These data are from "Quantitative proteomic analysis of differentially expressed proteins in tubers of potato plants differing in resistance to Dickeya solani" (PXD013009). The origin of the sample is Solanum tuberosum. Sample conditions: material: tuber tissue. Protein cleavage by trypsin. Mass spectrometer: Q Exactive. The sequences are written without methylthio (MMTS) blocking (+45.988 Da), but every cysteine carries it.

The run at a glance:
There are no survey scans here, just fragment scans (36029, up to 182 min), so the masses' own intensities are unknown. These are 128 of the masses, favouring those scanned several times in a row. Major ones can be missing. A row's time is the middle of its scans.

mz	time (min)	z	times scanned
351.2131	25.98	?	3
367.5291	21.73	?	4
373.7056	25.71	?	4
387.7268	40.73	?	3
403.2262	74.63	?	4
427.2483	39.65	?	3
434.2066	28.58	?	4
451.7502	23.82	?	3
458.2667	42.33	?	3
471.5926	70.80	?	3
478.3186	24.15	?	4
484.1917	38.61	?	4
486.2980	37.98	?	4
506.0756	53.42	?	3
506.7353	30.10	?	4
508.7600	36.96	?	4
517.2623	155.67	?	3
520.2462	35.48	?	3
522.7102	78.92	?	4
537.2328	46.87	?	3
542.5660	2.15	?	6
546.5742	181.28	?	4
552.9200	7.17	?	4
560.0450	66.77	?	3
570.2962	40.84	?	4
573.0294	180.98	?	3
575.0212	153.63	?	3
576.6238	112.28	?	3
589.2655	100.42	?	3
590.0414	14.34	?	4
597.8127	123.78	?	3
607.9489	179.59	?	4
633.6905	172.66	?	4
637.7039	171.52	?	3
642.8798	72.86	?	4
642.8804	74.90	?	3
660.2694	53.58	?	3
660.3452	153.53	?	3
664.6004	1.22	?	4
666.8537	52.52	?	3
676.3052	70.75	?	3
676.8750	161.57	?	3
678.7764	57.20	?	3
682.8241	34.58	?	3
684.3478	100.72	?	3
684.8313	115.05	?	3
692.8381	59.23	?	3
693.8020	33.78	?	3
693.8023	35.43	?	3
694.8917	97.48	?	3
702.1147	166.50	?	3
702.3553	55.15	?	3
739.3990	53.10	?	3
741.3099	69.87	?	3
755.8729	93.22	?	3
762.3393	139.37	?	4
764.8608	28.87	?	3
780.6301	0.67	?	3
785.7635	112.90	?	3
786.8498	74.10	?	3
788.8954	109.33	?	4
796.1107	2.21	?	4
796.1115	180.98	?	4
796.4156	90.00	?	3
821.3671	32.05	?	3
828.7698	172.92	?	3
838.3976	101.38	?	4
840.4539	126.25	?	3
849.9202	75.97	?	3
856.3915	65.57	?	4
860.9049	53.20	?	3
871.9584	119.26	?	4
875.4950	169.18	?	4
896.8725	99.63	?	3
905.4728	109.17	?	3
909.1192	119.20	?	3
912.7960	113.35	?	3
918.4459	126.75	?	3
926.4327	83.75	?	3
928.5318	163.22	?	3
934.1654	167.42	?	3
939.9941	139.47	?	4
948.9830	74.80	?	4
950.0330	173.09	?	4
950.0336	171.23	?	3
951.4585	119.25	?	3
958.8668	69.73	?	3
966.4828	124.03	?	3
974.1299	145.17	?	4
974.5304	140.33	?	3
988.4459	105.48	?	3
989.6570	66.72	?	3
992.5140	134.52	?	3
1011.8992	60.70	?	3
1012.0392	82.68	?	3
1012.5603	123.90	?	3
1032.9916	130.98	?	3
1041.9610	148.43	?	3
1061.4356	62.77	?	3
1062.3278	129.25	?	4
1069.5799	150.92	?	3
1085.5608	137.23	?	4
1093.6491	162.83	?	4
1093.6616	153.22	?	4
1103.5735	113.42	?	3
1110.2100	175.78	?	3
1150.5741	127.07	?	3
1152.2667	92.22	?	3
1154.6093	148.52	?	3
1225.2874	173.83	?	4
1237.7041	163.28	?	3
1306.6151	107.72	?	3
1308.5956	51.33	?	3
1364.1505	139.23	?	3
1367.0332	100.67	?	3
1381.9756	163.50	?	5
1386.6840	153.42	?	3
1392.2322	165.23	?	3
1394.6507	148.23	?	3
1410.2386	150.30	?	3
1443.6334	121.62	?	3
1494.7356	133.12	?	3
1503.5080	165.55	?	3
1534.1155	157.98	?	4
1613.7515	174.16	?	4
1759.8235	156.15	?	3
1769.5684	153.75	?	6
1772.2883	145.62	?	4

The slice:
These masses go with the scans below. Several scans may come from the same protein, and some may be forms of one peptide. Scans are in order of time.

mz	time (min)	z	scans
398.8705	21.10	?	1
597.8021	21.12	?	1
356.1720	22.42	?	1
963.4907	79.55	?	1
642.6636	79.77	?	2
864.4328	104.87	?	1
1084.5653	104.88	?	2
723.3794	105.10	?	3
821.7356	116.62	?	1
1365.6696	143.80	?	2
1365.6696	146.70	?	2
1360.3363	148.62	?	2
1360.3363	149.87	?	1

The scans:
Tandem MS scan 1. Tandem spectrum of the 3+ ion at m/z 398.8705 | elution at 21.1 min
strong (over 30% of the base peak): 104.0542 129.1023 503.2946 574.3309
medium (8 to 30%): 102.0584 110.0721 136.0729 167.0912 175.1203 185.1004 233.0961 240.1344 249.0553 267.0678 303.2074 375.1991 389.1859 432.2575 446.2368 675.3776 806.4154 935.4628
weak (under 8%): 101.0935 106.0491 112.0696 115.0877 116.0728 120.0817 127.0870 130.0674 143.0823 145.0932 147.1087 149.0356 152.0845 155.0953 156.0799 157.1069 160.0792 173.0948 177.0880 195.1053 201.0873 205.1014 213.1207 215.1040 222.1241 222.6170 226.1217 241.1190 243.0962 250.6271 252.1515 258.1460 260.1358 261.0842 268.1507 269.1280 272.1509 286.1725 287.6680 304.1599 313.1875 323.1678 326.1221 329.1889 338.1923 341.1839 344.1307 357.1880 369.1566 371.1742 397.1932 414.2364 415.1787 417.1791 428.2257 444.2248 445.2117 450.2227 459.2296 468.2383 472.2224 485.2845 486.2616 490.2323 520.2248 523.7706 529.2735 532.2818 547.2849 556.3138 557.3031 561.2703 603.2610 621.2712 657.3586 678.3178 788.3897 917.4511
Annotation:
| m/z | ion |
|---|---|
| 104.0542 | imm. M |
| 129.1023 | y1-H2O+ |
| 252.1515 | y4++ |
| 287.6680 | y5++ |
| 329.1889 | y6-H2O++ |
| 338.1923 | y6++ |
| 357.1880 | AER internal |
| 371.1742 | b3-H2O+ |
| 389.1859 | b3+ |
| 428.2257 | AAER internal |
| 432.2575 | y3+ |
| 459.2296 | y8-H2O++ |
| 468.2383 | y8++ |
| 485.2845 | y4-H2O+ |
| 486.2616 | y4-NH3+ |
| 490.2323 | KEMT internal |
| 503.2946 | y4+ |
| 520.2248 | b4+ |
| 523.7706 | y9-NH3++ |
| 532.2818 | y9++ |
| 556.3138 | y5-H2O+ |
| 557.3031 | y5-NH3+ |
| 574.3309 | y5+ |
| 603.2610 | b5-H2O+ |
| 621.2712 | b5+ |
| 675.3776 | y6+ |
| 806.4154 | y7+ |
| 917.4511 | y8-H2O+ |
| 935.4628 | y8+ |
Peptide candidates:
  MKEMTAAERK (0.99)

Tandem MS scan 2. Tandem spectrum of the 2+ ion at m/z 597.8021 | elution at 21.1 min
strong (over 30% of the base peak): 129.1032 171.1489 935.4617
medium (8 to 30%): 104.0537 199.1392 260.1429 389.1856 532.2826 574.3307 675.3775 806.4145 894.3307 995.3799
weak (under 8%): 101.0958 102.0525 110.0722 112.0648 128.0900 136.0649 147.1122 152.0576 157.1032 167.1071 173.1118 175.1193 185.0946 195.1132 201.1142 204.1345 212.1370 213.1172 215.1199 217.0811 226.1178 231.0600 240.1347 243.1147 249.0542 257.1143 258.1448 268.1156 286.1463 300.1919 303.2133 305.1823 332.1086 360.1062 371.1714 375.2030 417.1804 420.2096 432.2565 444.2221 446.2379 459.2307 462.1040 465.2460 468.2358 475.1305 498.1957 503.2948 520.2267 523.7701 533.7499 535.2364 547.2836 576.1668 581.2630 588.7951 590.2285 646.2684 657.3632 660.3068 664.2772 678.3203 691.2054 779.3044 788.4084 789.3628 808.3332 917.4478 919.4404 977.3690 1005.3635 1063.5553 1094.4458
The same neutral mass as scan 1, at another charge and at about the same time. Shared peaks include that scan's y3+, y4+, y5+, y6+, y7+, y8+, y8++ and y9++.
Annotation:
| m/z | ion |
|---|---|
| 104.0537 | imm. M |
| 129.1032 | y1-H2O+ |
| 147.1122 | y1+ |
| 240.1347 | KE-H2O internal |
| 243.1147 | b2-NH3+ |
| 258.1448 | KE internal |
| 260.1429 | b2+ |
| 303.2133 | y2+ |
| 371.1714 | b3-H2O+ |
| 389.1856 | b3+ |
| 432.2565 | y3+ |
| 459.2307 | y8-H2O++ |
| 468.2358 | y8++ |
| 503.2948 | y4+ |
| 520.2267 | b4+ |
| 523.7701 | y9-NH3++ |
| 532.2826 | y9++ |
| 574.3307 | y5+ |
| 588.7951 | precursor-H2O++ |
| 657.3632 | y6-H2O+ |
| 675.3775 | y6+ |
| 788.4084 | y7-H2O+ |
| 806.4145 | y7+ |
| 917.4478 | y8-H2O+ |
| 935.4617 | y8+ |
| 1063.5553 | y9+ |
Peptide candidates:
  MKEMTAAERK (0.99)
Probable co-eluting peptide: VVTNDEDDTGK [z=2] - y2+ 204.1345, b3+ 300.1919, y3+ 305.1823, y4+ 420.2096, y5+ 535.2364, y6+ 664.2772, y7+ 779.3044

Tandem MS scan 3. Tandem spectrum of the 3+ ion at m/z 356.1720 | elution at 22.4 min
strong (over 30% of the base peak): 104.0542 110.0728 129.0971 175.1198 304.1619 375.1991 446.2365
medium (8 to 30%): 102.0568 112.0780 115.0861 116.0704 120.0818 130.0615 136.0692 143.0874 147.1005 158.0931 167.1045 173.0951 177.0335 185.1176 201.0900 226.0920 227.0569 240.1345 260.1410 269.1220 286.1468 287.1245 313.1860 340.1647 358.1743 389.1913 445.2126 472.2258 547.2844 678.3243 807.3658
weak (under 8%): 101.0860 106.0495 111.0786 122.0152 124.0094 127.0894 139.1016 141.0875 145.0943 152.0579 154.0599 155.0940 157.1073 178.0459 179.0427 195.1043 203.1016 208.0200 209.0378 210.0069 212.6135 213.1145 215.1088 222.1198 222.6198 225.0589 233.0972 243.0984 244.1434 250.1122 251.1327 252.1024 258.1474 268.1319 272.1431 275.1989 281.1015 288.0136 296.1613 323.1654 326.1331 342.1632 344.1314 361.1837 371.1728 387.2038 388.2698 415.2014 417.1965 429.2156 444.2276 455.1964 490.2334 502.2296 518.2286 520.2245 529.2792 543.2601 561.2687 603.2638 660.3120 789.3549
Compared with scan 2, this peptide measures about 128.10 Da lighter. Shared peaks include that scan's b2+ and b4+. Shifted by that mass: that scan's y2+ to 175.1198 (y1+ here), y3+ to 304.1619 (y2+ here), y4+ to 375.1991 (y3+ here), y5+ to 446.2365 (y4+ here), y6+ to 547.2844 (y5+ here).
Annotation:
| m/z | ion |
|---|---|
| 104.0542 | imm. M |
| 157.1073 | y1-H2O+ |
| 158.0931 | y1-NH3+ |
| 175.1198 | y1+ |
| 215.1088 | y4-NH3++ |
| 233.0972 | MT internal |
| 240.1345 | KE-H2O internal |
| 252.1024 | b4-NH3++ |
| 258.1474 | KE internal |
| 260.1410 | b2+ |
| 304.1619 | y2+ |
| 358.1743 | y3-NH3+ |
| 371.1728 | b3-H2O+ |
| 375.1991 | y3+ |
| 446.2365 | y4+ |
| 490.2334 | KEMT internal |
| 520.2245 | b4+ |
| 529.2792 | y5-H2O+ |
| 547.2844 | y5+ |
| 603.2638 | b5-H2O+ |
| 660.3120 | y6-H2O+ |
| 678.3243 | y6+ |
| 789.3549 | y7-H2O+ |
| 807.3658 | y7+ |
Peptide candidates:
  MKEMTAAER (0.99)

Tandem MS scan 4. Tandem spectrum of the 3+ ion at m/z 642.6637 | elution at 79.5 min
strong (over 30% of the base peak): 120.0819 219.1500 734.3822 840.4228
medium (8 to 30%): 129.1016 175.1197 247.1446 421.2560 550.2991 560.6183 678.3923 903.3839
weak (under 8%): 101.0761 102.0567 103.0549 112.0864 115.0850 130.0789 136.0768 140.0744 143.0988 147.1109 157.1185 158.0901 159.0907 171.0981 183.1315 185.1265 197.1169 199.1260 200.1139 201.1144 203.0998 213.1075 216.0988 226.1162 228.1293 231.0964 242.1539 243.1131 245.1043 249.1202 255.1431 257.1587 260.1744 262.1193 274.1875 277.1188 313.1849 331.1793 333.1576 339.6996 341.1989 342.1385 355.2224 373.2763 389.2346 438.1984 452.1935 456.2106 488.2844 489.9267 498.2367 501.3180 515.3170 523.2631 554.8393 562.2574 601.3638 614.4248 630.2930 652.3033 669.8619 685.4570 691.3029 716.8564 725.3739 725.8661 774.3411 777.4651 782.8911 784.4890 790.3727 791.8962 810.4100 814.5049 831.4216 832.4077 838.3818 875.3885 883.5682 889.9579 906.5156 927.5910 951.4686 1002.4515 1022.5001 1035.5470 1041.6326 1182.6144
Annotation:
| m/z | ion |
|---|---|
| 112.0864 | imm. R-NH3 |
| 120.0819 | imm. F |
| 158.0901 | y1-NH3+ |
| 175.1197 | y1+ |
| 219.1500 | a2+ |
| 247.1446 | b2+ |
| 257.1587 | y2-NH3+ |
| 274.1875 | y2+ |
| 277.1188 | FE internal |
| 339.6996 | y5++ |
| 389.2346 | y6++ |
| 421.2560 | y3+ |
| 550.2991 | y4+ |
| 560.6183 | y13+++ |
| 669.8619 | y10++ |
| 678.3923 | y5+ |
| 725.3739 | y11-H2O++ |
| 725.8661 | y11-NH3++ |
| 734.3822 | y11++ |
| 774.3411 | PDERFE internal |
| 777.4651 | y6+ |
| 782.8911 | y12-H2O++ |
| 791.8962 | y12++ |
| 831.4216 | y13-H2O++ |
| 840.4228 | y13++ |
| 889.9579 | y14++ |
| 1035.5470 | y8+ |
| 1182.6144 | y9+ |
Peptide candidates:
  FVPDERFEEVKEFVR (0.99)

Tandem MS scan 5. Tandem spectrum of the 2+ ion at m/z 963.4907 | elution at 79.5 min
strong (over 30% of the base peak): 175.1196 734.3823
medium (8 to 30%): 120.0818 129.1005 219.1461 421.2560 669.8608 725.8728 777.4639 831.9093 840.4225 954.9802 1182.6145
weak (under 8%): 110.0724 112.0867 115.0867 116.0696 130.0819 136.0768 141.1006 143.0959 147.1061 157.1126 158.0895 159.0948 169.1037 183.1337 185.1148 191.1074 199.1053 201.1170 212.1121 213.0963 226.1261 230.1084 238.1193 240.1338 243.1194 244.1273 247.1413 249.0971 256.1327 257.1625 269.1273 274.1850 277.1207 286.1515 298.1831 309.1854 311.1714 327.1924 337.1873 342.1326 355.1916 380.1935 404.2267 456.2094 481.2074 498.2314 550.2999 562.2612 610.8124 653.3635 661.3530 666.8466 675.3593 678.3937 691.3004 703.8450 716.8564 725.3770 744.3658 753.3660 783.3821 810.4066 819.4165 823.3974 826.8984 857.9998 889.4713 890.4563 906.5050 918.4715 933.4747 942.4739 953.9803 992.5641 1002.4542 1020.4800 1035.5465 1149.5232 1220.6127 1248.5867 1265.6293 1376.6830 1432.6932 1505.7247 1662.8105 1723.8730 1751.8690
Same neutral mass as scan 4, at another charge and at about the same time. The peaks in common include that scan's y4+, y5+, y6+, y8+, y9+, y10++, y11++ and y13++.
Annotation:
| m/z | ion |
|---|---|
| 112.0867 | imm. R-NH3 |
| 120.0818 | imm. F |
| 158.0895 | y1-NH3+ |
| 175.1196 | y1+ |
| 219.1461 | a2+ |
| 247.1413 | b2+ |
| 257.1625 | y2-NH3+ |
| 274.1850 | y2+ |
| 277.1207 | FE internal |
| 286.1515 | ER internal |
| 404.2267 | y3-NH3+ |
| 421.2560 | y3+ |
| 498.2314 | PDER internal |
| 550.2999 | y4+ |
| 562.2612 | ERFE internal |
| 661.3530 | y10-NH3++ |
| 669.8608 | y10++ |
| 678.3937 | y5+ |
| 725.3770 | y11-H2O++ |
| 725.8728 | y11-NH3++ |
| 734.3823 | y11++ |
| 744.3658 | b6+ |
| 753.3660 | b12++ |
| 777.4639 | y6+ |
| 783.3821 | y12-NH3++ |
| 826.8984 | b13++ |
| 831.9093 | y13-NH3++ |
| 840.4225 | y13++ |
| 889.4713 | y7-NH3+ |
| 906.5050 | y7+ |
| 954.9802 | precursor-NH3++ |
| 1020.4800 | b8+ |
| 1035.5465 | y8+ |
| 1149.5232 | b9+ |
| 1182.6145 | y9+ |
| 1248.5867 | b10+ |
| 1376.6830 | b11+ |
| 1505.7247 | b12+ |
| 1662.8105 | y13-NH3+ |
| 1723.8730 | a14+ |
| 1751.8690 | b14+ |
Peptide candidates:
  FVPDERFEEVKEFVR (0.99)

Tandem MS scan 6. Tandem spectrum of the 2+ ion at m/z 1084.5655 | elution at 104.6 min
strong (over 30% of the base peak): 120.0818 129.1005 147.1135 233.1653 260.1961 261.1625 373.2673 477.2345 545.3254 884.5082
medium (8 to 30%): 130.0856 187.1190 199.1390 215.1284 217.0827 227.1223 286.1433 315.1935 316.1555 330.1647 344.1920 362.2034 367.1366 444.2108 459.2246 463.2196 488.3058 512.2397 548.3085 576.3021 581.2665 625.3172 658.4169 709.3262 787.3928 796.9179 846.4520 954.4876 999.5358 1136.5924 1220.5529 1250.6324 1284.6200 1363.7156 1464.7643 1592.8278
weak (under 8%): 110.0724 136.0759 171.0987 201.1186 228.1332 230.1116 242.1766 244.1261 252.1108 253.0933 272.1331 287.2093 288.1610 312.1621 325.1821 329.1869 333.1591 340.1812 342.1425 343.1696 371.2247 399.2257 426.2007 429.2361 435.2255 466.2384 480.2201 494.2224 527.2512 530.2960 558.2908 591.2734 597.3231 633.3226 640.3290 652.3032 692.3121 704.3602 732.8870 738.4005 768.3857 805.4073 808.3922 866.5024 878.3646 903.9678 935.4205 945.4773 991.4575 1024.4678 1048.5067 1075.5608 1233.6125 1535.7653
Annotation:
| m/z | ion |
|---|---|
| 110.0724 | imm. H |
| 120.0818 | imm. F |
| 129.1005 | y1-H2O+ |
| 130.0856 | y1-NH3+ |
| 147.1135 | y1+ |
| 217.0827 | TD internal |
| 228.1332 | IN internal |
| 230.1116 | GAT internal |
| 233.1653 | a2+ |
| 252.1108 | NH internal |
| 253.0933 | HD internal |
| 260.1961 | y2+ |
| 261.1625 | b2+ |
| 330.1647 | ITD internal |
| 344.1920 | b3-H2O+ |
| 362.2034 | b3+ |
| 367.1366 | NHD internal |
| 399.2257 | IGDL internal |
| 429.2361 | ITDV internal |
| 459.2246 | b4-H2O+ |
| 466.2384 | TINH internal |
| 477.2345 | b4+ |
| 480.2201 | INHD internal |
| 488.3058 | y4+ |
| 545.3254 | y5+ |
| 548.3085 | a5+ |
| 558.2908 | b5-H2O+ |
| 576.3021 | b5+ |
| 625.3172 | PEIGDL internal |
| 633.3226 | b6+ |
| 658.4169 | y6+ |
| 704.3602 | b7+ |
| 732.8870 | y13++ |
| 787.3928 | b8-H2O+ |
| 796.9179 | y15++ |
| 805.4073 | b8+ |
| 846.4520 | y16++ |
| 866.5024 | y8-H2O+ |
| 884.5082 | y8+ |
| 903.9678 | y17++ |
| 945.4773 | y18-H2O++ |
| 954.4876 | y18++ |
| 999.5358 | y9+ |
| 1075.5608 | precursor-H2O++ |
| 1136.5924 | y10+ |
| 1233.6125 | y11-NH3+ |
| 1250.6324 | y11+ |
| 1284.6200 | b12+ |
| 1363.7156 | y12+ |
| 1464.7643 | y13+ |
| 1592.8278 | y15+ |
Peptide candidates:
  FITDVGATINHDPEIGDLLK (0.99)

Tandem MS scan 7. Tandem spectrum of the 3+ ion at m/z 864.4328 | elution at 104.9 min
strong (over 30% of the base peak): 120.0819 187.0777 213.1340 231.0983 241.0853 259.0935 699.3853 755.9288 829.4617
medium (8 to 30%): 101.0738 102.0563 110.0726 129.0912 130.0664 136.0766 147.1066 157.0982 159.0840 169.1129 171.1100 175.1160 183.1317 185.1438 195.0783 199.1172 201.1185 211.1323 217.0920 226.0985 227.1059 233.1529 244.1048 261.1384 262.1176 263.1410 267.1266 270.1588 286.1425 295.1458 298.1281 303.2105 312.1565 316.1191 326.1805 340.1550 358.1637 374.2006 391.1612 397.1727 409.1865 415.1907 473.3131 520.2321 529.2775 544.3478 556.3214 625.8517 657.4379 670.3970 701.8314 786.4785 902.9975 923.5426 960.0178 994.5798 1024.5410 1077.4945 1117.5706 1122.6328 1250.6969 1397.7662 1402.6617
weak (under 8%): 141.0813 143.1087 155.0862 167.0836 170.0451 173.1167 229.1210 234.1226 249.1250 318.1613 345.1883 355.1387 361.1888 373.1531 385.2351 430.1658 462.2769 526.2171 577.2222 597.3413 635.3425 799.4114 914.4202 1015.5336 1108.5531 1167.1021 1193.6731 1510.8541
Annotation:
| m/z | ion |
|---|---|
| 102.0563 | a1+ |
| 110.0726 | imm. H |
| 120.0819 | imm. F |
| 157.0982 | VG internal |
| 231.0983 | a2+ |
| 234.1226 | NF-CO internal |
| 259.0935 | b2+ |
| 262.1176 | NF internal |
| 295.1458 | FF internal |
| 303.2105 | y2+ |
| 358.1637 | b3+ |
| 373.1531 | ENF-H2O internal |
| 385.2351 | y7-NH3++ |
| 391.1612 | ENF internal |
| 397.1727 | b4-H2O+ |
| 409.1865 | NFF internal |
| 462.2769 | y8++ |
| 526.2171 | b5-H2O+ |
| 597.3413 | y11++ |
| 625.8517 | y12++ |
| 657.4379 | y6+ |
| 699.3853 | y13++ |
| 755.9288 | y14++ |
| 786.4785 | y7+ |
| 829.4617 | y15++ |
| 902.9975 | y16++ |
| 923.5426 | y8+ |
| 960.0178 | y17++ |
| 994.5798 | y9+ |
| 1015.5336 | y18-H2O++ |
| 1024.5410 | y18++ |
| 1117.5706 | y20++ |
| 1122.6328 | y10+ |
| 1167.1021 | y21++ |
| 1193.6731 | y11+ |
| 1250.6969 | y12+ |
| 1397.7662 | y13+ |
| 1510.8541 | y14+ |
Peptide candidates:
  EEVGEENFFLFGAQAHEIAGLRK (0.99)

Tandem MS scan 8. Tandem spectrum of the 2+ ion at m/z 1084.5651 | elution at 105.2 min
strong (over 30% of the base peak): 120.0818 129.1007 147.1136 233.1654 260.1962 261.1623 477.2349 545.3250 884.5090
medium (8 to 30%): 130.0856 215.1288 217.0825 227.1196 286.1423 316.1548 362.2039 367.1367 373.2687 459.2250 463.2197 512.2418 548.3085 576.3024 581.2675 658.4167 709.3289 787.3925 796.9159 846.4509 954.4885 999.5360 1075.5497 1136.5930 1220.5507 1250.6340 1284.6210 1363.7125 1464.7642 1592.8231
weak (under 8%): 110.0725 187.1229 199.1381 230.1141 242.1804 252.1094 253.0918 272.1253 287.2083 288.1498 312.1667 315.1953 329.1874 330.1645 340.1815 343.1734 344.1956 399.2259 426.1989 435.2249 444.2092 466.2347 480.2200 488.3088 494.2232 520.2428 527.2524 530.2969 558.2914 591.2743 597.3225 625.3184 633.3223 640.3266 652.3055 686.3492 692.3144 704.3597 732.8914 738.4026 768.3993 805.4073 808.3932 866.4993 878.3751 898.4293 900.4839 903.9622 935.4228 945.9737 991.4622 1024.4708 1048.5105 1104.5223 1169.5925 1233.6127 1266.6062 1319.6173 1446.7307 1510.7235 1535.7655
Same precursor as scan 6. Shared peaks include scan 6's y12+, y13+, y13++, y15+, y15++, y16++, y17++ and y18++.
Annotation:
| m/z | ion |
|---|---|
| 110.0725 | imm. H |
| 120.0818 | imm. F |
| 129.1007 | y1-H2O+ |
| 130.0856 | y1-NH3+ |
| 147.1136 | y1+ |
| 217.0825 | TD internal |
| 230.1141 | GAT internal |
| 233.1654 | a2+ |
| 252.1094 | NH internal |
| 253.0918 | HD internal |
| 260.1962 | y2+ |
| 261.1623 | b2+ |
| 272.1253 | DVG internal |
| 330.1645 | ITD internal |
| 344.1956 | b3-H2O+ |
| 362.2039 | b3+ |
| 367.1367 | NHD internal |
| 399.2259 | IGDL internal |
| 459.2250 | b4-H2O+ |
| 477.2349 | b4+ |
| 480.2200 | INHD internal |
| 488.3088 | y4+ |
| 545.3250 | y5+ |
| 548.3085 | a5+ |
| 558.2914 | b5-H2O+ |
| 576.3024 | b5+ |
| 625.3184 | PEIGDL internal |
| 633.3223 | b6+ |
| 658.4167 | y6+ |
| 686.3492 | b7-H2O+ |
| 704.3597 | b7+ |
| 732.8914 | y13++ |
| 768.3993 | y14++ |
| 787.3925 | b8-H2O+ |
| 796.9159 | y15++ |
| 805.4073 | b8+ |
| 846.4509 | y16++ |
| 866.4993 | y8-H2O+ |
| 884.5090 | y8+ |
| 898.4293 | b17++ |
| 900.4839 | b9-H2O+ |
| 903.9622 | y17++ |
| 945.9737 | b18-H2O++ |
| 954.4885 | y18++ |
| 999.5360 | y9+ |
| 1075.5497 | precursor-H2O++ |
| 1136.5930 | y10+ |
| 1169.5925 | b11+ |
| 1233.6127 | y11-NH3+ |
| 1250.6340 | y11+ |
| 1266.6062 | b12-H2O+ |
| 1284.6210 | b12+ |
| 1363.7125 | y12+ |
| 1464.7642 | y13+ |
| 1510.7235 | b14+ |
| 1592.8231 | y15+ |
Peptide candidates:
  FITDVGATINHDPEIGDLLK (0.99)

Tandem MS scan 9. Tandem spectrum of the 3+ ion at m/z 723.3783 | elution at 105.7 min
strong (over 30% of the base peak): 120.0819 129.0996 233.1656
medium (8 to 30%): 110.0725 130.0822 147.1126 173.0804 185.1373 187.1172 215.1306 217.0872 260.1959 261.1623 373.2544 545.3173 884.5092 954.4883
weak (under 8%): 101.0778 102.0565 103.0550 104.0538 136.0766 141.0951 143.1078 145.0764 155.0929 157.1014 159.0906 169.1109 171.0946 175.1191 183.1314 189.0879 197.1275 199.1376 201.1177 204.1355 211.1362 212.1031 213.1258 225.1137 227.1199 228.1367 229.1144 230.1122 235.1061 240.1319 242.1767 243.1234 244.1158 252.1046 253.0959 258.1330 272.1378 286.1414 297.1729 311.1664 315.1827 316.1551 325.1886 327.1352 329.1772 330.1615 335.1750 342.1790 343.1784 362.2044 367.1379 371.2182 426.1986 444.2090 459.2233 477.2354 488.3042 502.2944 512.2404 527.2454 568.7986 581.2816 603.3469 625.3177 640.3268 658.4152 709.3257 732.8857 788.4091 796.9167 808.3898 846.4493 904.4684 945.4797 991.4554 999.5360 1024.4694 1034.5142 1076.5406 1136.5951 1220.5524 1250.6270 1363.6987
The same neutral mass as scan 8, in a different charge state and at about the same time. Recurring here: that scan's y9+, y10+, y11+, y12+, y13++, y15++, y16++ and y18++.
Annotation:
| m/z | ion |
|---|---|
| 110.0725 | imm. H |
| 120.0819 | imm. F |
| 147.1126 | y1+ |
| 212.1031 | GAT-H2O internal |
| 230.1122 | GAT internal |
| 233.1656 | a2+ |
| 260.1959 | y2+ |
| 261.1623 | b2+ |
| 286.1414 | IGD internal |
| 362.2044 | b3+ |
| 367.1379 | NHD internal |
| 459.2233 | b4-H2O+ |
| 477.2354 | b4+ |
| 488.3042 | y4+ |
| 568.7986 | y10++ |
| 625.3177 | PEIGDL internal |
| 658.4152 | y6+ |
| 732.8857 | y13++ |
| 788.4091 | y15-NH3++ |
| 796.9167 | y15++ |
| 846.4493 | y16++ |
| 884.5092 | y8+ |
| 945.4797 | y18-H2O++ |
| 954.4883 | y18++ |
| 999.5360 | y9+ |
| 1136.5951 | y10+ |
| 1250.6270 | y11+ |
| 1363.6987 | y12+ |
Peptide candidates:
  FITDVGATINHDPEIGDLLK (0.99)

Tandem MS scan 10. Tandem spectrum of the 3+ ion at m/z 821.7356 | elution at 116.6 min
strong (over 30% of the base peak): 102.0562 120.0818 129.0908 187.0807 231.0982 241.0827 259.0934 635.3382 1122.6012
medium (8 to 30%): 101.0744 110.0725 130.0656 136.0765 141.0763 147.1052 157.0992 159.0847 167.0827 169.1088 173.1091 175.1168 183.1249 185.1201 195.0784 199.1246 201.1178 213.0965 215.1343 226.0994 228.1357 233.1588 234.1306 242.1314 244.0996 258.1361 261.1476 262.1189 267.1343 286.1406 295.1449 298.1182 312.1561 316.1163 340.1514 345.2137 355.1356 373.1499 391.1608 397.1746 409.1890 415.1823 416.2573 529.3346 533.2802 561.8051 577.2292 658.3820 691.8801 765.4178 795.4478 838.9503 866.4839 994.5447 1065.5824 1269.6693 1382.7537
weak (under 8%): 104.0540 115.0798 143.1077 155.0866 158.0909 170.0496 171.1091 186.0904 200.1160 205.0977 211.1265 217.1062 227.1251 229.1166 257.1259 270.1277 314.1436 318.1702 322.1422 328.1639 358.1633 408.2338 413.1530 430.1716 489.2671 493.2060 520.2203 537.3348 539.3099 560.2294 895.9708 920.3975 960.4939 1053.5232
Compared with scan 7, the neutral mass is about 128.09 Da lighter. Recurring here: that scan's b2+ and b3+. Shifted by that mass: scan 7's y2+ to 175.1168 (y1+ here), y7+ to 658.3820 (y6+ here), y8+ to 795.4478 (y7+ here), y9+ to 866.4839 (y8+ here), y10+ to 994.5447 (y9+ here).
Annotation:
| m/z | ion |
|---|---|
| 102.0562 | a1+ |
| 110.0725 | imm. H |
| 120.0818 | imm. F |
| 158.0909 | y1-NH3+ |
| 175.1168 | y1+ |
| 205.0977 | FG internal |
| 229.1166 | EV internal |
| 231.0982 | a2+ |
| 241.0827 | b2-H2O+ |
| 257.1259 | GAQ internal |
| 259.0934 | b2+ |
| 262.1189 | NF internal |
| 286.1406 | EVG internal |
| 295.1449 | FF internal |
| 316.1163 | GEE internal |
| 328.1639 | GAQA internal |
| 340.1514 | b3-H2O+ |
| 358.1633 | b3+ |
| 373.1499 | ENF-H2O internal |
| 391.1608 | ENF internal |
| 397.1746 | b4-H2O+ |
| 409.1890 | NFF internal |
| 415.1823 | b4+ |
| 416.2573 | y4+ |
| 489.2671 | y9-NH3++ |
| 561.8051 | y11++ |
| 635.3382 | y12++ |
| 658.3820 | y6+ |
| 691.8801 | y13++ |
| 765.4178 | y14++ |
| 795.4478 | y7+ |
| 838.9503 | y15++ |
| 866.4839 | y8+ |
| 895.9708 | y16++ |
| 960.4939 | y17++ |
| 994.5447 | y9+ |
| 1053.5232 | y19++ |
| 1065.5824 | y10+ |
| 1122.6012 | y11+ |
| 1269.6693 | y12+ |
| 1382.7537 | y13+ |
Peptide candidates:
  EEVGEENFFLFGAQAHEIAGLR (0.99)

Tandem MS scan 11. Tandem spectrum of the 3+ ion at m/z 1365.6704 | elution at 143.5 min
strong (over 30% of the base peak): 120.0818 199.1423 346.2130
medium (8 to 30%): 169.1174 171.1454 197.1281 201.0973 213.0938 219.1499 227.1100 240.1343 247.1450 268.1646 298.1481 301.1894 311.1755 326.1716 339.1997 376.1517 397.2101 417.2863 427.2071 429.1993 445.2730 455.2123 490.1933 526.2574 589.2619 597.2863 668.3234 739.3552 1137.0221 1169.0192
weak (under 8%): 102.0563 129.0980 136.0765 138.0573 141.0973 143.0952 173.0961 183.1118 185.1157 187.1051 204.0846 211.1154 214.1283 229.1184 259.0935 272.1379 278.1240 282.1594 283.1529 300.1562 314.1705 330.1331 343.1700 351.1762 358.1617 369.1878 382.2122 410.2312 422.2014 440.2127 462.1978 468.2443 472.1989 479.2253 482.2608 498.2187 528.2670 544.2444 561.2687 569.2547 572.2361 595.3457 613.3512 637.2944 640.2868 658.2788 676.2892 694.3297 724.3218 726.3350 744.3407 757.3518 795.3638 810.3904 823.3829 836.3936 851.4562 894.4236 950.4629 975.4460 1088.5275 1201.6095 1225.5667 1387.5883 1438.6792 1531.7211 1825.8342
Annotation:
| m/z | ion |
|---|---|
| 120.0818 | imm. F |
| 136.0765 | imm. Y |
| 199.1423 | b2+ |
| 300.1562 | VAE internal |
| 314.1705 | AEL internal |
| 346.2130 | b3+ |
| 376.1517 | PDY internal |
| 417.2863 | a4+ |
| 445.2730 | b4+ |
| 462.1978 | y4-NH3+ |
| 479.2253 | y4+ |
| 490.1933 | PDYN internal |
| 589.2619 | PDYNV internal |
| 637.2944 | y6+ |
| 676.2892 | PDYNVS internal |
| 724.3218 | y7+ |
| 795.3638 | y8+ |
| 975.4460 | y19-NH3++ |
| 1137.0221 | y23-CH4SO++ |
| 1169.0192 | y23++ |
| 1201.6095 | b11-H2O+ |
| 1225.5667 | y24++ |
| 1387.5883 | y14+ |
| 1438.6792 | y28++ |
| 1531.7211 | y30++ |
| 1825.8342 | y35++ |
Peptide candidates:
  VVFVPDYNVSVAELLIPASDLSEHISTAGM[Oxidation]EASGTSNMK (0.90)

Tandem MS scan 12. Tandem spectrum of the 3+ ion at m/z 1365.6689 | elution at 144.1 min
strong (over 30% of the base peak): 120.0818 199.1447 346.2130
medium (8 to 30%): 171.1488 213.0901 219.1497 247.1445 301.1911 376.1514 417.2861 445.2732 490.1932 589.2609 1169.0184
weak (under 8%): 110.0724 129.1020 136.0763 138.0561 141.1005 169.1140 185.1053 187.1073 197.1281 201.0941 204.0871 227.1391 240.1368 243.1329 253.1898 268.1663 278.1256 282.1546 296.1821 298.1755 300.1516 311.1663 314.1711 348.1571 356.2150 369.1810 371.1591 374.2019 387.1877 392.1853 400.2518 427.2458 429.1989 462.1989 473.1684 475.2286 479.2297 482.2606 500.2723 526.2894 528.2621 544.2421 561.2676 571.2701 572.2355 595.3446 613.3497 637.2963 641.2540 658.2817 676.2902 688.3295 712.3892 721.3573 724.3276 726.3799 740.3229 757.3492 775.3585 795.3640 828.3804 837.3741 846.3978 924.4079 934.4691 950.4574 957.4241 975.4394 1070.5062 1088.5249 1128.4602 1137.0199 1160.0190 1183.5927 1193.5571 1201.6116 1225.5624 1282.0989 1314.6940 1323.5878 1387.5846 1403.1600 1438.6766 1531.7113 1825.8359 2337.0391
The same precursor as scan 11. Shared peaks include that scan's y7+, y8+, y14+, y23++, y24++, y28++, y30++ and y35++.
Annotation:
| m/z | ion |
|---|---|
| 110.0724 | imm. H |
| 120.0818 | imm. F |
| 129.1020 | y1-H2O+ |
| 136.0763 | imm. Y |
| 171.1488 | a2+ |
| 187.1073 | VS internal |
| 197.1281 | VP internal |
| 199.1447 | b2+ |
| 219.1497 | VF-CO internal |
| 243.1329 | EL internal |
| 247.1445 | VF internal |
| 314.1711 | AEL internal |
| 346.2130 | b3+ |
| 356.2150 | ELL internal |
| 376.1514 | PDY internal |
| 387.1877 | SVAE internal |
| 417.2861 | a4+ |
| 445.2732 | b4+ |
| 462.1989 | y4-NH3+ |
| 479.2297 | y4+ |
| 490.1932 | PDYN internal |
| 571.2701 | PASDLS internal |
| 589.2609 | PDYNV internal |
| 637.2963 | y6+ |
| 676.2902 | PDYNVS internal |
| 724.3276 | y7+ |
| 795.3640 | y8+ |
| 924.4079 | y9+ |
| 934.4691 | b8+ |
| 975.4394 | y19-NH3++ |
| 1128.4602 | y11+ |
| 1137.0199 | y23-CH4SO++ |
| 1160.0190 | y23-H2O++ |
| 1169.0184 | y23++ |
| 1193.5571 | y24-CH4SO++ |
| 1201.6116 | b11-H2O+ |
| 1225.5624 | y24++ |
| 1282.0989 | y25++ |
| 1323.5878 | y14-CH4SO+ |
| 1387.5846 | y14+ |
| 1403.1600 | y27++ |
| 1438.6766 | y28++ |
| 1531.7113 | y30++ |
| 1825.8359 | y35++ |
| 2337.0391 | y23+ |
Peptide candidates:
  VVFVPDYNVSVAELLIPASDLSEHISTAGM[Oxidation]EASGTSNMK (0.90)

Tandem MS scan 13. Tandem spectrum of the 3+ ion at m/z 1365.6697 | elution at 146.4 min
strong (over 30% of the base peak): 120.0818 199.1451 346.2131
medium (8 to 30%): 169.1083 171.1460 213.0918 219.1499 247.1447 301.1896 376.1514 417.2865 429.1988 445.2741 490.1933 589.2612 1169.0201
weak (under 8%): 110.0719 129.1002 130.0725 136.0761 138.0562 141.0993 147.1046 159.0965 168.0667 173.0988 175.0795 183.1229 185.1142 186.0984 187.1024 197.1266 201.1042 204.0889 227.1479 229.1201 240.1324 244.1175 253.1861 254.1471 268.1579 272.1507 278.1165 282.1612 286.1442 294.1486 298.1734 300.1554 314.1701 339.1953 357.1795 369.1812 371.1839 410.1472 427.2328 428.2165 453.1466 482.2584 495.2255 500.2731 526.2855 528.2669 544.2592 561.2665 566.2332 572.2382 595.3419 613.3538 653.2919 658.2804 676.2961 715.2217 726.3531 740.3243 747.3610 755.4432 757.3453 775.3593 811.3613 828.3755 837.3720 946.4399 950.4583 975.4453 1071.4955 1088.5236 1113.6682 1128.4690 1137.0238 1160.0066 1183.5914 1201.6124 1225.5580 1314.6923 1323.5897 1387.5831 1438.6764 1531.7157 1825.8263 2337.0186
Same precursor as scan 11, but 3 min later. A modification may sit on another residue here, which would move the fragments between the two sites. Shared peaks include scan 11's b2+, b3+, b4+, y14+, y23++, y24++, y28++ and y30++.
Annotation:
| m/z | ion |
|---|---|
| 110.0719 | imm. H |
| 120.0818 | imm. F |
| 136.0761 | imm. Y |
| 171.1460 | a2+ |
| 197.1266 | VP internal |
| 199.1451 | b2+ |
| 219.1499 | VF-CO internal |
| 229.1201 | DL internal |
| 247.1447 | VF internal |
| 294.1486 | y2+ |
| 300.1554 | VAE internal |
| 314.1701 | AEL internal |
| 346.2131 | b3+ |
| 376.1514 | PDY internal |
| 417.2865 | a4+ |
| 445.2741 | b4+ |
| 490.1933 | PDYN internal |
| 495.2255 | y4+ |
| 589.2612 | PDYNV internal |
| 653.2919 | y6+ |
| 676.2961 | PDYNVS internal |
| 740.3243 | y7+ |
| 747.3610 | y8-CH4SO+ |
| 811.3613 | y8+ |
| 975.4453 | y19-NH3++ |
| 1128.4690 | y11+ |
| 1137.0238 | y23-CH4SO++ |
| 1160.0066 | y23-H2O++ |
| 1169.0201 | y23++ |
| 1201.6124 | b11-H2O+ |
| 1225.5580 | y24++ |
| 1323.5897 | y14-CH4SO+ |
| 1387.5831 | y14+ |
| 1438.6764 | y28++ |
| 1531.7157 | y30++ |
| 2337.0186 | y23+ |
Peptide candidates:
  VVFVPDYNVSVAELLIPASDLSEHISTAGMEASGTSNM[Oxidation]K (0.90)

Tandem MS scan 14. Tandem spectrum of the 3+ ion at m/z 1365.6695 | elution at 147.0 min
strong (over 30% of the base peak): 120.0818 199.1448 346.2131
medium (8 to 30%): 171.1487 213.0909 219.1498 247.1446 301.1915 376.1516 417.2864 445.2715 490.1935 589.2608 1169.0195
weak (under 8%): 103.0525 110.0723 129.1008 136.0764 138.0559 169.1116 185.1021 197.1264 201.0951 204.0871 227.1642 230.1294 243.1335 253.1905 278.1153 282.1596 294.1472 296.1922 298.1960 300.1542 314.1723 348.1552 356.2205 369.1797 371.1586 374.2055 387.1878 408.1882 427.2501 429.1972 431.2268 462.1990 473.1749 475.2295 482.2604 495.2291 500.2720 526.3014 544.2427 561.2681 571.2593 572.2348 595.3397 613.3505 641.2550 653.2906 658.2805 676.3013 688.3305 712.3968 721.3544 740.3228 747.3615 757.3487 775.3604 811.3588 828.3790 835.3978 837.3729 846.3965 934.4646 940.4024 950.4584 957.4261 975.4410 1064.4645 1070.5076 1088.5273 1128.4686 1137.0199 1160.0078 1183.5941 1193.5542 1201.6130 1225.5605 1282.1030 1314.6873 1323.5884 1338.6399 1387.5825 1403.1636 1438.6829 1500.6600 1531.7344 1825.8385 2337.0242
Same precursor as scan 13. Shared peaks include that scan's y8+, y11+, y14+, y23+, y23++, y24++, y28++ and y30++.
Annotation:
| m/z | ion |
|---|---|
| 110.0723 | imm. H |
| 120.0818 | imm. F |
| 129.1008 | y1-H2O+ |
| 136.0764 | imm. Y |
| 171.1487 | a2+ |
| 197.1264 | VP internal |
| 199.1448 | b2+ |
| 219.1498 | VF-CO internal |
| 243.1335 | EL internal |
| 247.1446 | VF internal |
| 278.1153 | YN internal |
| 294.1472 | y2+ |
| 300.1542 | VAE internal |
| 314.1723 | AEL internal |
| 346.2131 | b3+ |
| 376.1516 | PDY internal |
| 387.1878 | SVAE internal |
| 408.1882 | y3+ |
| 431.2268 | y4-CH4SO+ |
| 490.1935 | PDYN internal |
| 589.2608 | PDYNV internal |
| 653.2906 | y6+ |
| 740.3228 | y7+ |
| 747.3615 | y8-CH4SO+ |
| 811.3588 | y8+ |
| 934.4646 | b8+ |
| 940.4024 | y9+ |
| 1064.4645 | y11-CH4SO+ |
| 1128.4686 | y11+ |
| 1137.0199 | y23-CH4SO++ |
| 1160.0078 | y23-H2O++ |
| 1169.0195 | y23++ |
| 1193.5542 | y24-CH4SO++ |
| 1201.6130 | b11-H2O+ |
| 1225.5605 | y24++ |
| 1282.1030 | y25++ |
| 1323.5884 | y14-CH4SO+ |
| 1338.6399 | y26++ |
| 1387.5825 | y14+ |
| 1403.1636 | y27++ |
| 1438.6829 | y28++ |
| 1500.6600 | y15+ |
| 1531.7344 | y30++ |
| 2337.0242 | y23+ |
Peptide candidates:
  VVFVPDYNVSVAELLIPASDLSEHISTAGMEASGTSNM[Oxidation]K (0.99)

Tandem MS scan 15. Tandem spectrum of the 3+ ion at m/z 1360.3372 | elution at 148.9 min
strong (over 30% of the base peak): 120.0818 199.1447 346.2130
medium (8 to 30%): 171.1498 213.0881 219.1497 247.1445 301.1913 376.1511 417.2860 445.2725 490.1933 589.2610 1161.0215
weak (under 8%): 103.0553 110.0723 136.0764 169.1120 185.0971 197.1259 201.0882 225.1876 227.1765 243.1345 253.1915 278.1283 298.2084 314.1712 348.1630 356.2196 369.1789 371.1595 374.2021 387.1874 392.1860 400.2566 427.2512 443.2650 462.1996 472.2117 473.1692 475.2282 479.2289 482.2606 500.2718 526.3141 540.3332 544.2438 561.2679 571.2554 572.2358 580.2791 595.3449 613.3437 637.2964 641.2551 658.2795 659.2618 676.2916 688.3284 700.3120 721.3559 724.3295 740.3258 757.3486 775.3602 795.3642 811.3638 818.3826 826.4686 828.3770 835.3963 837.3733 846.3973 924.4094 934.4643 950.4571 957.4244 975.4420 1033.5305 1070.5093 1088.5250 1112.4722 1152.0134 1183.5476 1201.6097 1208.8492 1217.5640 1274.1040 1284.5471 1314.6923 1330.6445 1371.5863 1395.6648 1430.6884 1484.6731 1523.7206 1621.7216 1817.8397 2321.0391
Relative to scan 12, the neutral mass is about 16.00 Da lighter. The peaks in common include scan 12's b2+, b3+, b8+, y4+, y6+, y7+, y8+ and y9+. Shifted by that mass, divided by the ion's charge: that scan's y11+ to 1112.4722, y14+ to 1371.5863, y23+ to 2321.0391, y23++ to 1161.0215, y24++ to 1217.5640.
Annotation:
| m/z | ion |
|---|---|
| 110.0723 | imm. H |
| 120.0818 | imm. F |
| 136.0764 | imm. Y |
| 171.1498 | a2+ |
| 199.1447 | b2+ |
| 201.0882 | AE internal |
| 213.0881 | PD internal |
| 219.1497 | VF-CO internal |
| 227.1765 | LL internal |
| 243.1345 | EL internal |
| 247.1445 | VF internal |
| 314.1712 | AEL internal |
| 346.2130 | b3+ |
| 356.2196 | ELL internal |
| 376.1511 | PDY internal |
| 387.1874 | SVAE internal |
| 427.2512 | AELL internal |
| 443.2650 | VFVP internal |
| 462.1996 | y4-NH3+ |
| 479.2289 | y4+ |
| 490.1933 | PDYN internal |
| 580.2791 | y5+ |
| 589.2610 | PDYNV internal |
| 637.2964 | y6+ |
| 676.2916 | PDYNVS internal |
| 724.3295 | y7+ |
| 795.3642 | y8+ |
| 811.3638 | y16++ |
| 924.4094 | y9+ |
| 934.4643 | b8+ |
| 1033.5305 | b9+ |
| 1112.4722 | y11+ |
| 1152.0134 | y23-H2O++ |
| 1161.0215 | y23++ |
| 1201.6097 | b11-H2O+ |
| 1217.5640 | y24++ |
| 1274.1040 | y25++ |
| 1284.5471 | y13+ |
| 1330.6445 | y26++ |
| 1371.5863 | y14+ |
| 1430.6884 | y28++ |
| 1484.6731 | y15+ |
| 1523.7206 | y30++ |
| 1621.7216 | y16+ |
| 1817.8397 | y35++ |
| 2321.0391 | y23+ |
Peptide candidates:
  VVFVPDYNVSVAELLIPASDLSEHISTAGMEASGTSNMK (0.99)

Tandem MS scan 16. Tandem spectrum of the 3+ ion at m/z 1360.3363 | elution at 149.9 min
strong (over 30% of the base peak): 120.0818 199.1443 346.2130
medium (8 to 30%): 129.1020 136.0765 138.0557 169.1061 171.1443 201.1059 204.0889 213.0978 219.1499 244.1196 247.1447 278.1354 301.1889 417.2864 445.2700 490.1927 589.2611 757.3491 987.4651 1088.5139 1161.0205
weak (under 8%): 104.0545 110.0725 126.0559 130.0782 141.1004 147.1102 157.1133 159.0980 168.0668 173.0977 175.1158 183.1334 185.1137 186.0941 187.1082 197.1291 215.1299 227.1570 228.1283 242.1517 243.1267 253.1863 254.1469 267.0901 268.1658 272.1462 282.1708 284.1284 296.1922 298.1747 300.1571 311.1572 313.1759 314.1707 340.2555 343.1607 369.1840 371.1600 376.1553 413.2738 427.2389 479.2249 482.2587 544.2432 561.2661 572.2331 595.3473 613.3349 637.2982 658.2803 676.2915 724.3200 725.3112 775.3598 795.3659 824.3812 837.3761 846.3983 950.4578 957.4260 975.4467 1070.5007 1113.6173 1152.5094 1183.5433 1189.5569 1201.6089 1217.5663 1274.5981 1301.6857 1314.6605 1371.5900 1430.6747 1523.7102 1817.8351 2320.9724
Same precursor as scan 15. The peaks in common include scan 15's y7+, y8+, y14+, y23++, y24++, y28++, y30++ and y35++.
Annotation:
| m/z | ion |
|---|---|
| 104.0545 | imm. M |
| 110.0725 | imm. H |
| 120.0818 | imm. F |
| 129.1020 | y1-H2O+ |
| 136.0765 | imm. Y |
| 147.1102 | y1+ |
| 199.1443 | b2+ |
| 300.1571 | VAE internal |
| 314.1707 | AEL internal |
| 346.2130 | b3+ |
| 479.2249 | y4+ |
| 490.1927 | PDYN internal |
| 589.2611 | PDYNV internal |
| 637.2982 | y6+ |
| 676.2915 | PDYNVS internal |
| 724.3200 | y7+ |
| 795.3659 | y8+ |
| 1152.5094 | y23-NH3++ |
| 1161.0205 | y23++ |
| 1201.6089 | b11-H2O+ |
| 1217.5663 | y24++ |
| 1371.5900 | y14+ |
| 1430.6747 | y28++ |
| 1523.7102 | y30++ |
| 1817.8351 | y35++ |
Peptide candidates:
  VVFVPDYNVSVAELLIPASDLSEHISTAGMEASGTSNMK (0.90)

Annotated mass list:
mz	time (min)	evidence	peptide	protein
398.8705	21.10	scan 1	MKEMTAAERK	Alpha-1,4 glucan phosphorylase L-1 isozyme, chloroplastic/amyloplastic (P04045)
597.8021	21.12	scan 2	MKEMTAAERK	Alpha-1,4 glucan phosphorylase L-1 isozyme, chloroplastic/amyloplastic (P04045)
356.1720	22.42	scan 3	MKEMTAAER	Alpha-1,4 glucan phosphorylase L-1 isozyme, chloroplastic/amyloplastic (P04045)
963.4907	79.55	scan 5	FVPDERFEEVKEFVR	Alpha-1,4 glucan phosphorylase L-1 isozyme, chloroplastic/amyloplastic (P04045)
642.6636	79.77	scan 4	FVPDERFEEVKEFVR	Alpha-1,4 glucan phosphorylase L-1 isozyme, chloroplastic/amyloplastic (P04045)
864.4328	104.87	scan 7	EEVGEENFFLFGAQAHEIAGLRK	Alpha-1,4 glucan phosphorylase L-1 isozyme, chloroplastic/amyloplastic (P04045)
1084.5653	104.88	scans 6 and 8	FITDVGATINHDPEIGDLLK	Alpha-1,4 glucan phosphorylase L-1 isozyme, chloroplastic/amyloplastic (P04045)
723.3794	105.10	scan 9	FITDVGATINHDPEIGDLLK	Alpha-1,4 glucan phosphorylase L-1 isozyme, chloroplastic/amyloplastic (P04045)
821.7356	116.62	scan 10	EEVGEENFFLFGAQAHEIAGLR	Alpha-1,4 glucan phosphorylase L-1 isozyme, chloroplastic/amyloplastic (P04045)
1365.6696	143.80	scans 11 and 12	VVFVPDYNVSVAELLIPASDLSEHISTAGM[Oxidation]EASGTSNMK	Alpha-1,4 glucan phosphorylase L-1 isozyme, chloroplastic/amyloplastic (P04045)
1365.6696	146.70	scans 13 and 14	VVFVPDYNVSVAELLIPASDLSEHISTAGMEASGTSNM[Oxidation]K	Alpha-1,4 glucan phosphorylase L-1 isozyme, chloroplastic/amyloplastic (P04045)
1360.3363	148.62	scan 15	VVFVPDYNVSVAELLIPASDLSEHISTAGMEASGTSNMK	Alpha-1,4 glucan phosphorylase L-1 isozyme, chloroplastic/amyloplastic (P04045)
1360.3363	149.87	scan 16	VVFVPDYNVSVAELLIPASDLSEHISTAGMEASGTSNMK	Alpha-1,4 glucan phosphorylase L-1 isozyme, chloroplastic/amyloplastic (P04045)

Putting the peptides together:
- Scans 1, 2, 3, 4, 5, 6, 7, 8, 9, 10, 11, 12, 13, 14, 15 and 16: 7 peptides of Alpha-1,4 glucan phosphorylase L-1 isozyme, chloroplastic/amyloplastic (P04045). These scans cover residues 718-727, 754-812, 833-855 and 862-876 of its 966 residues.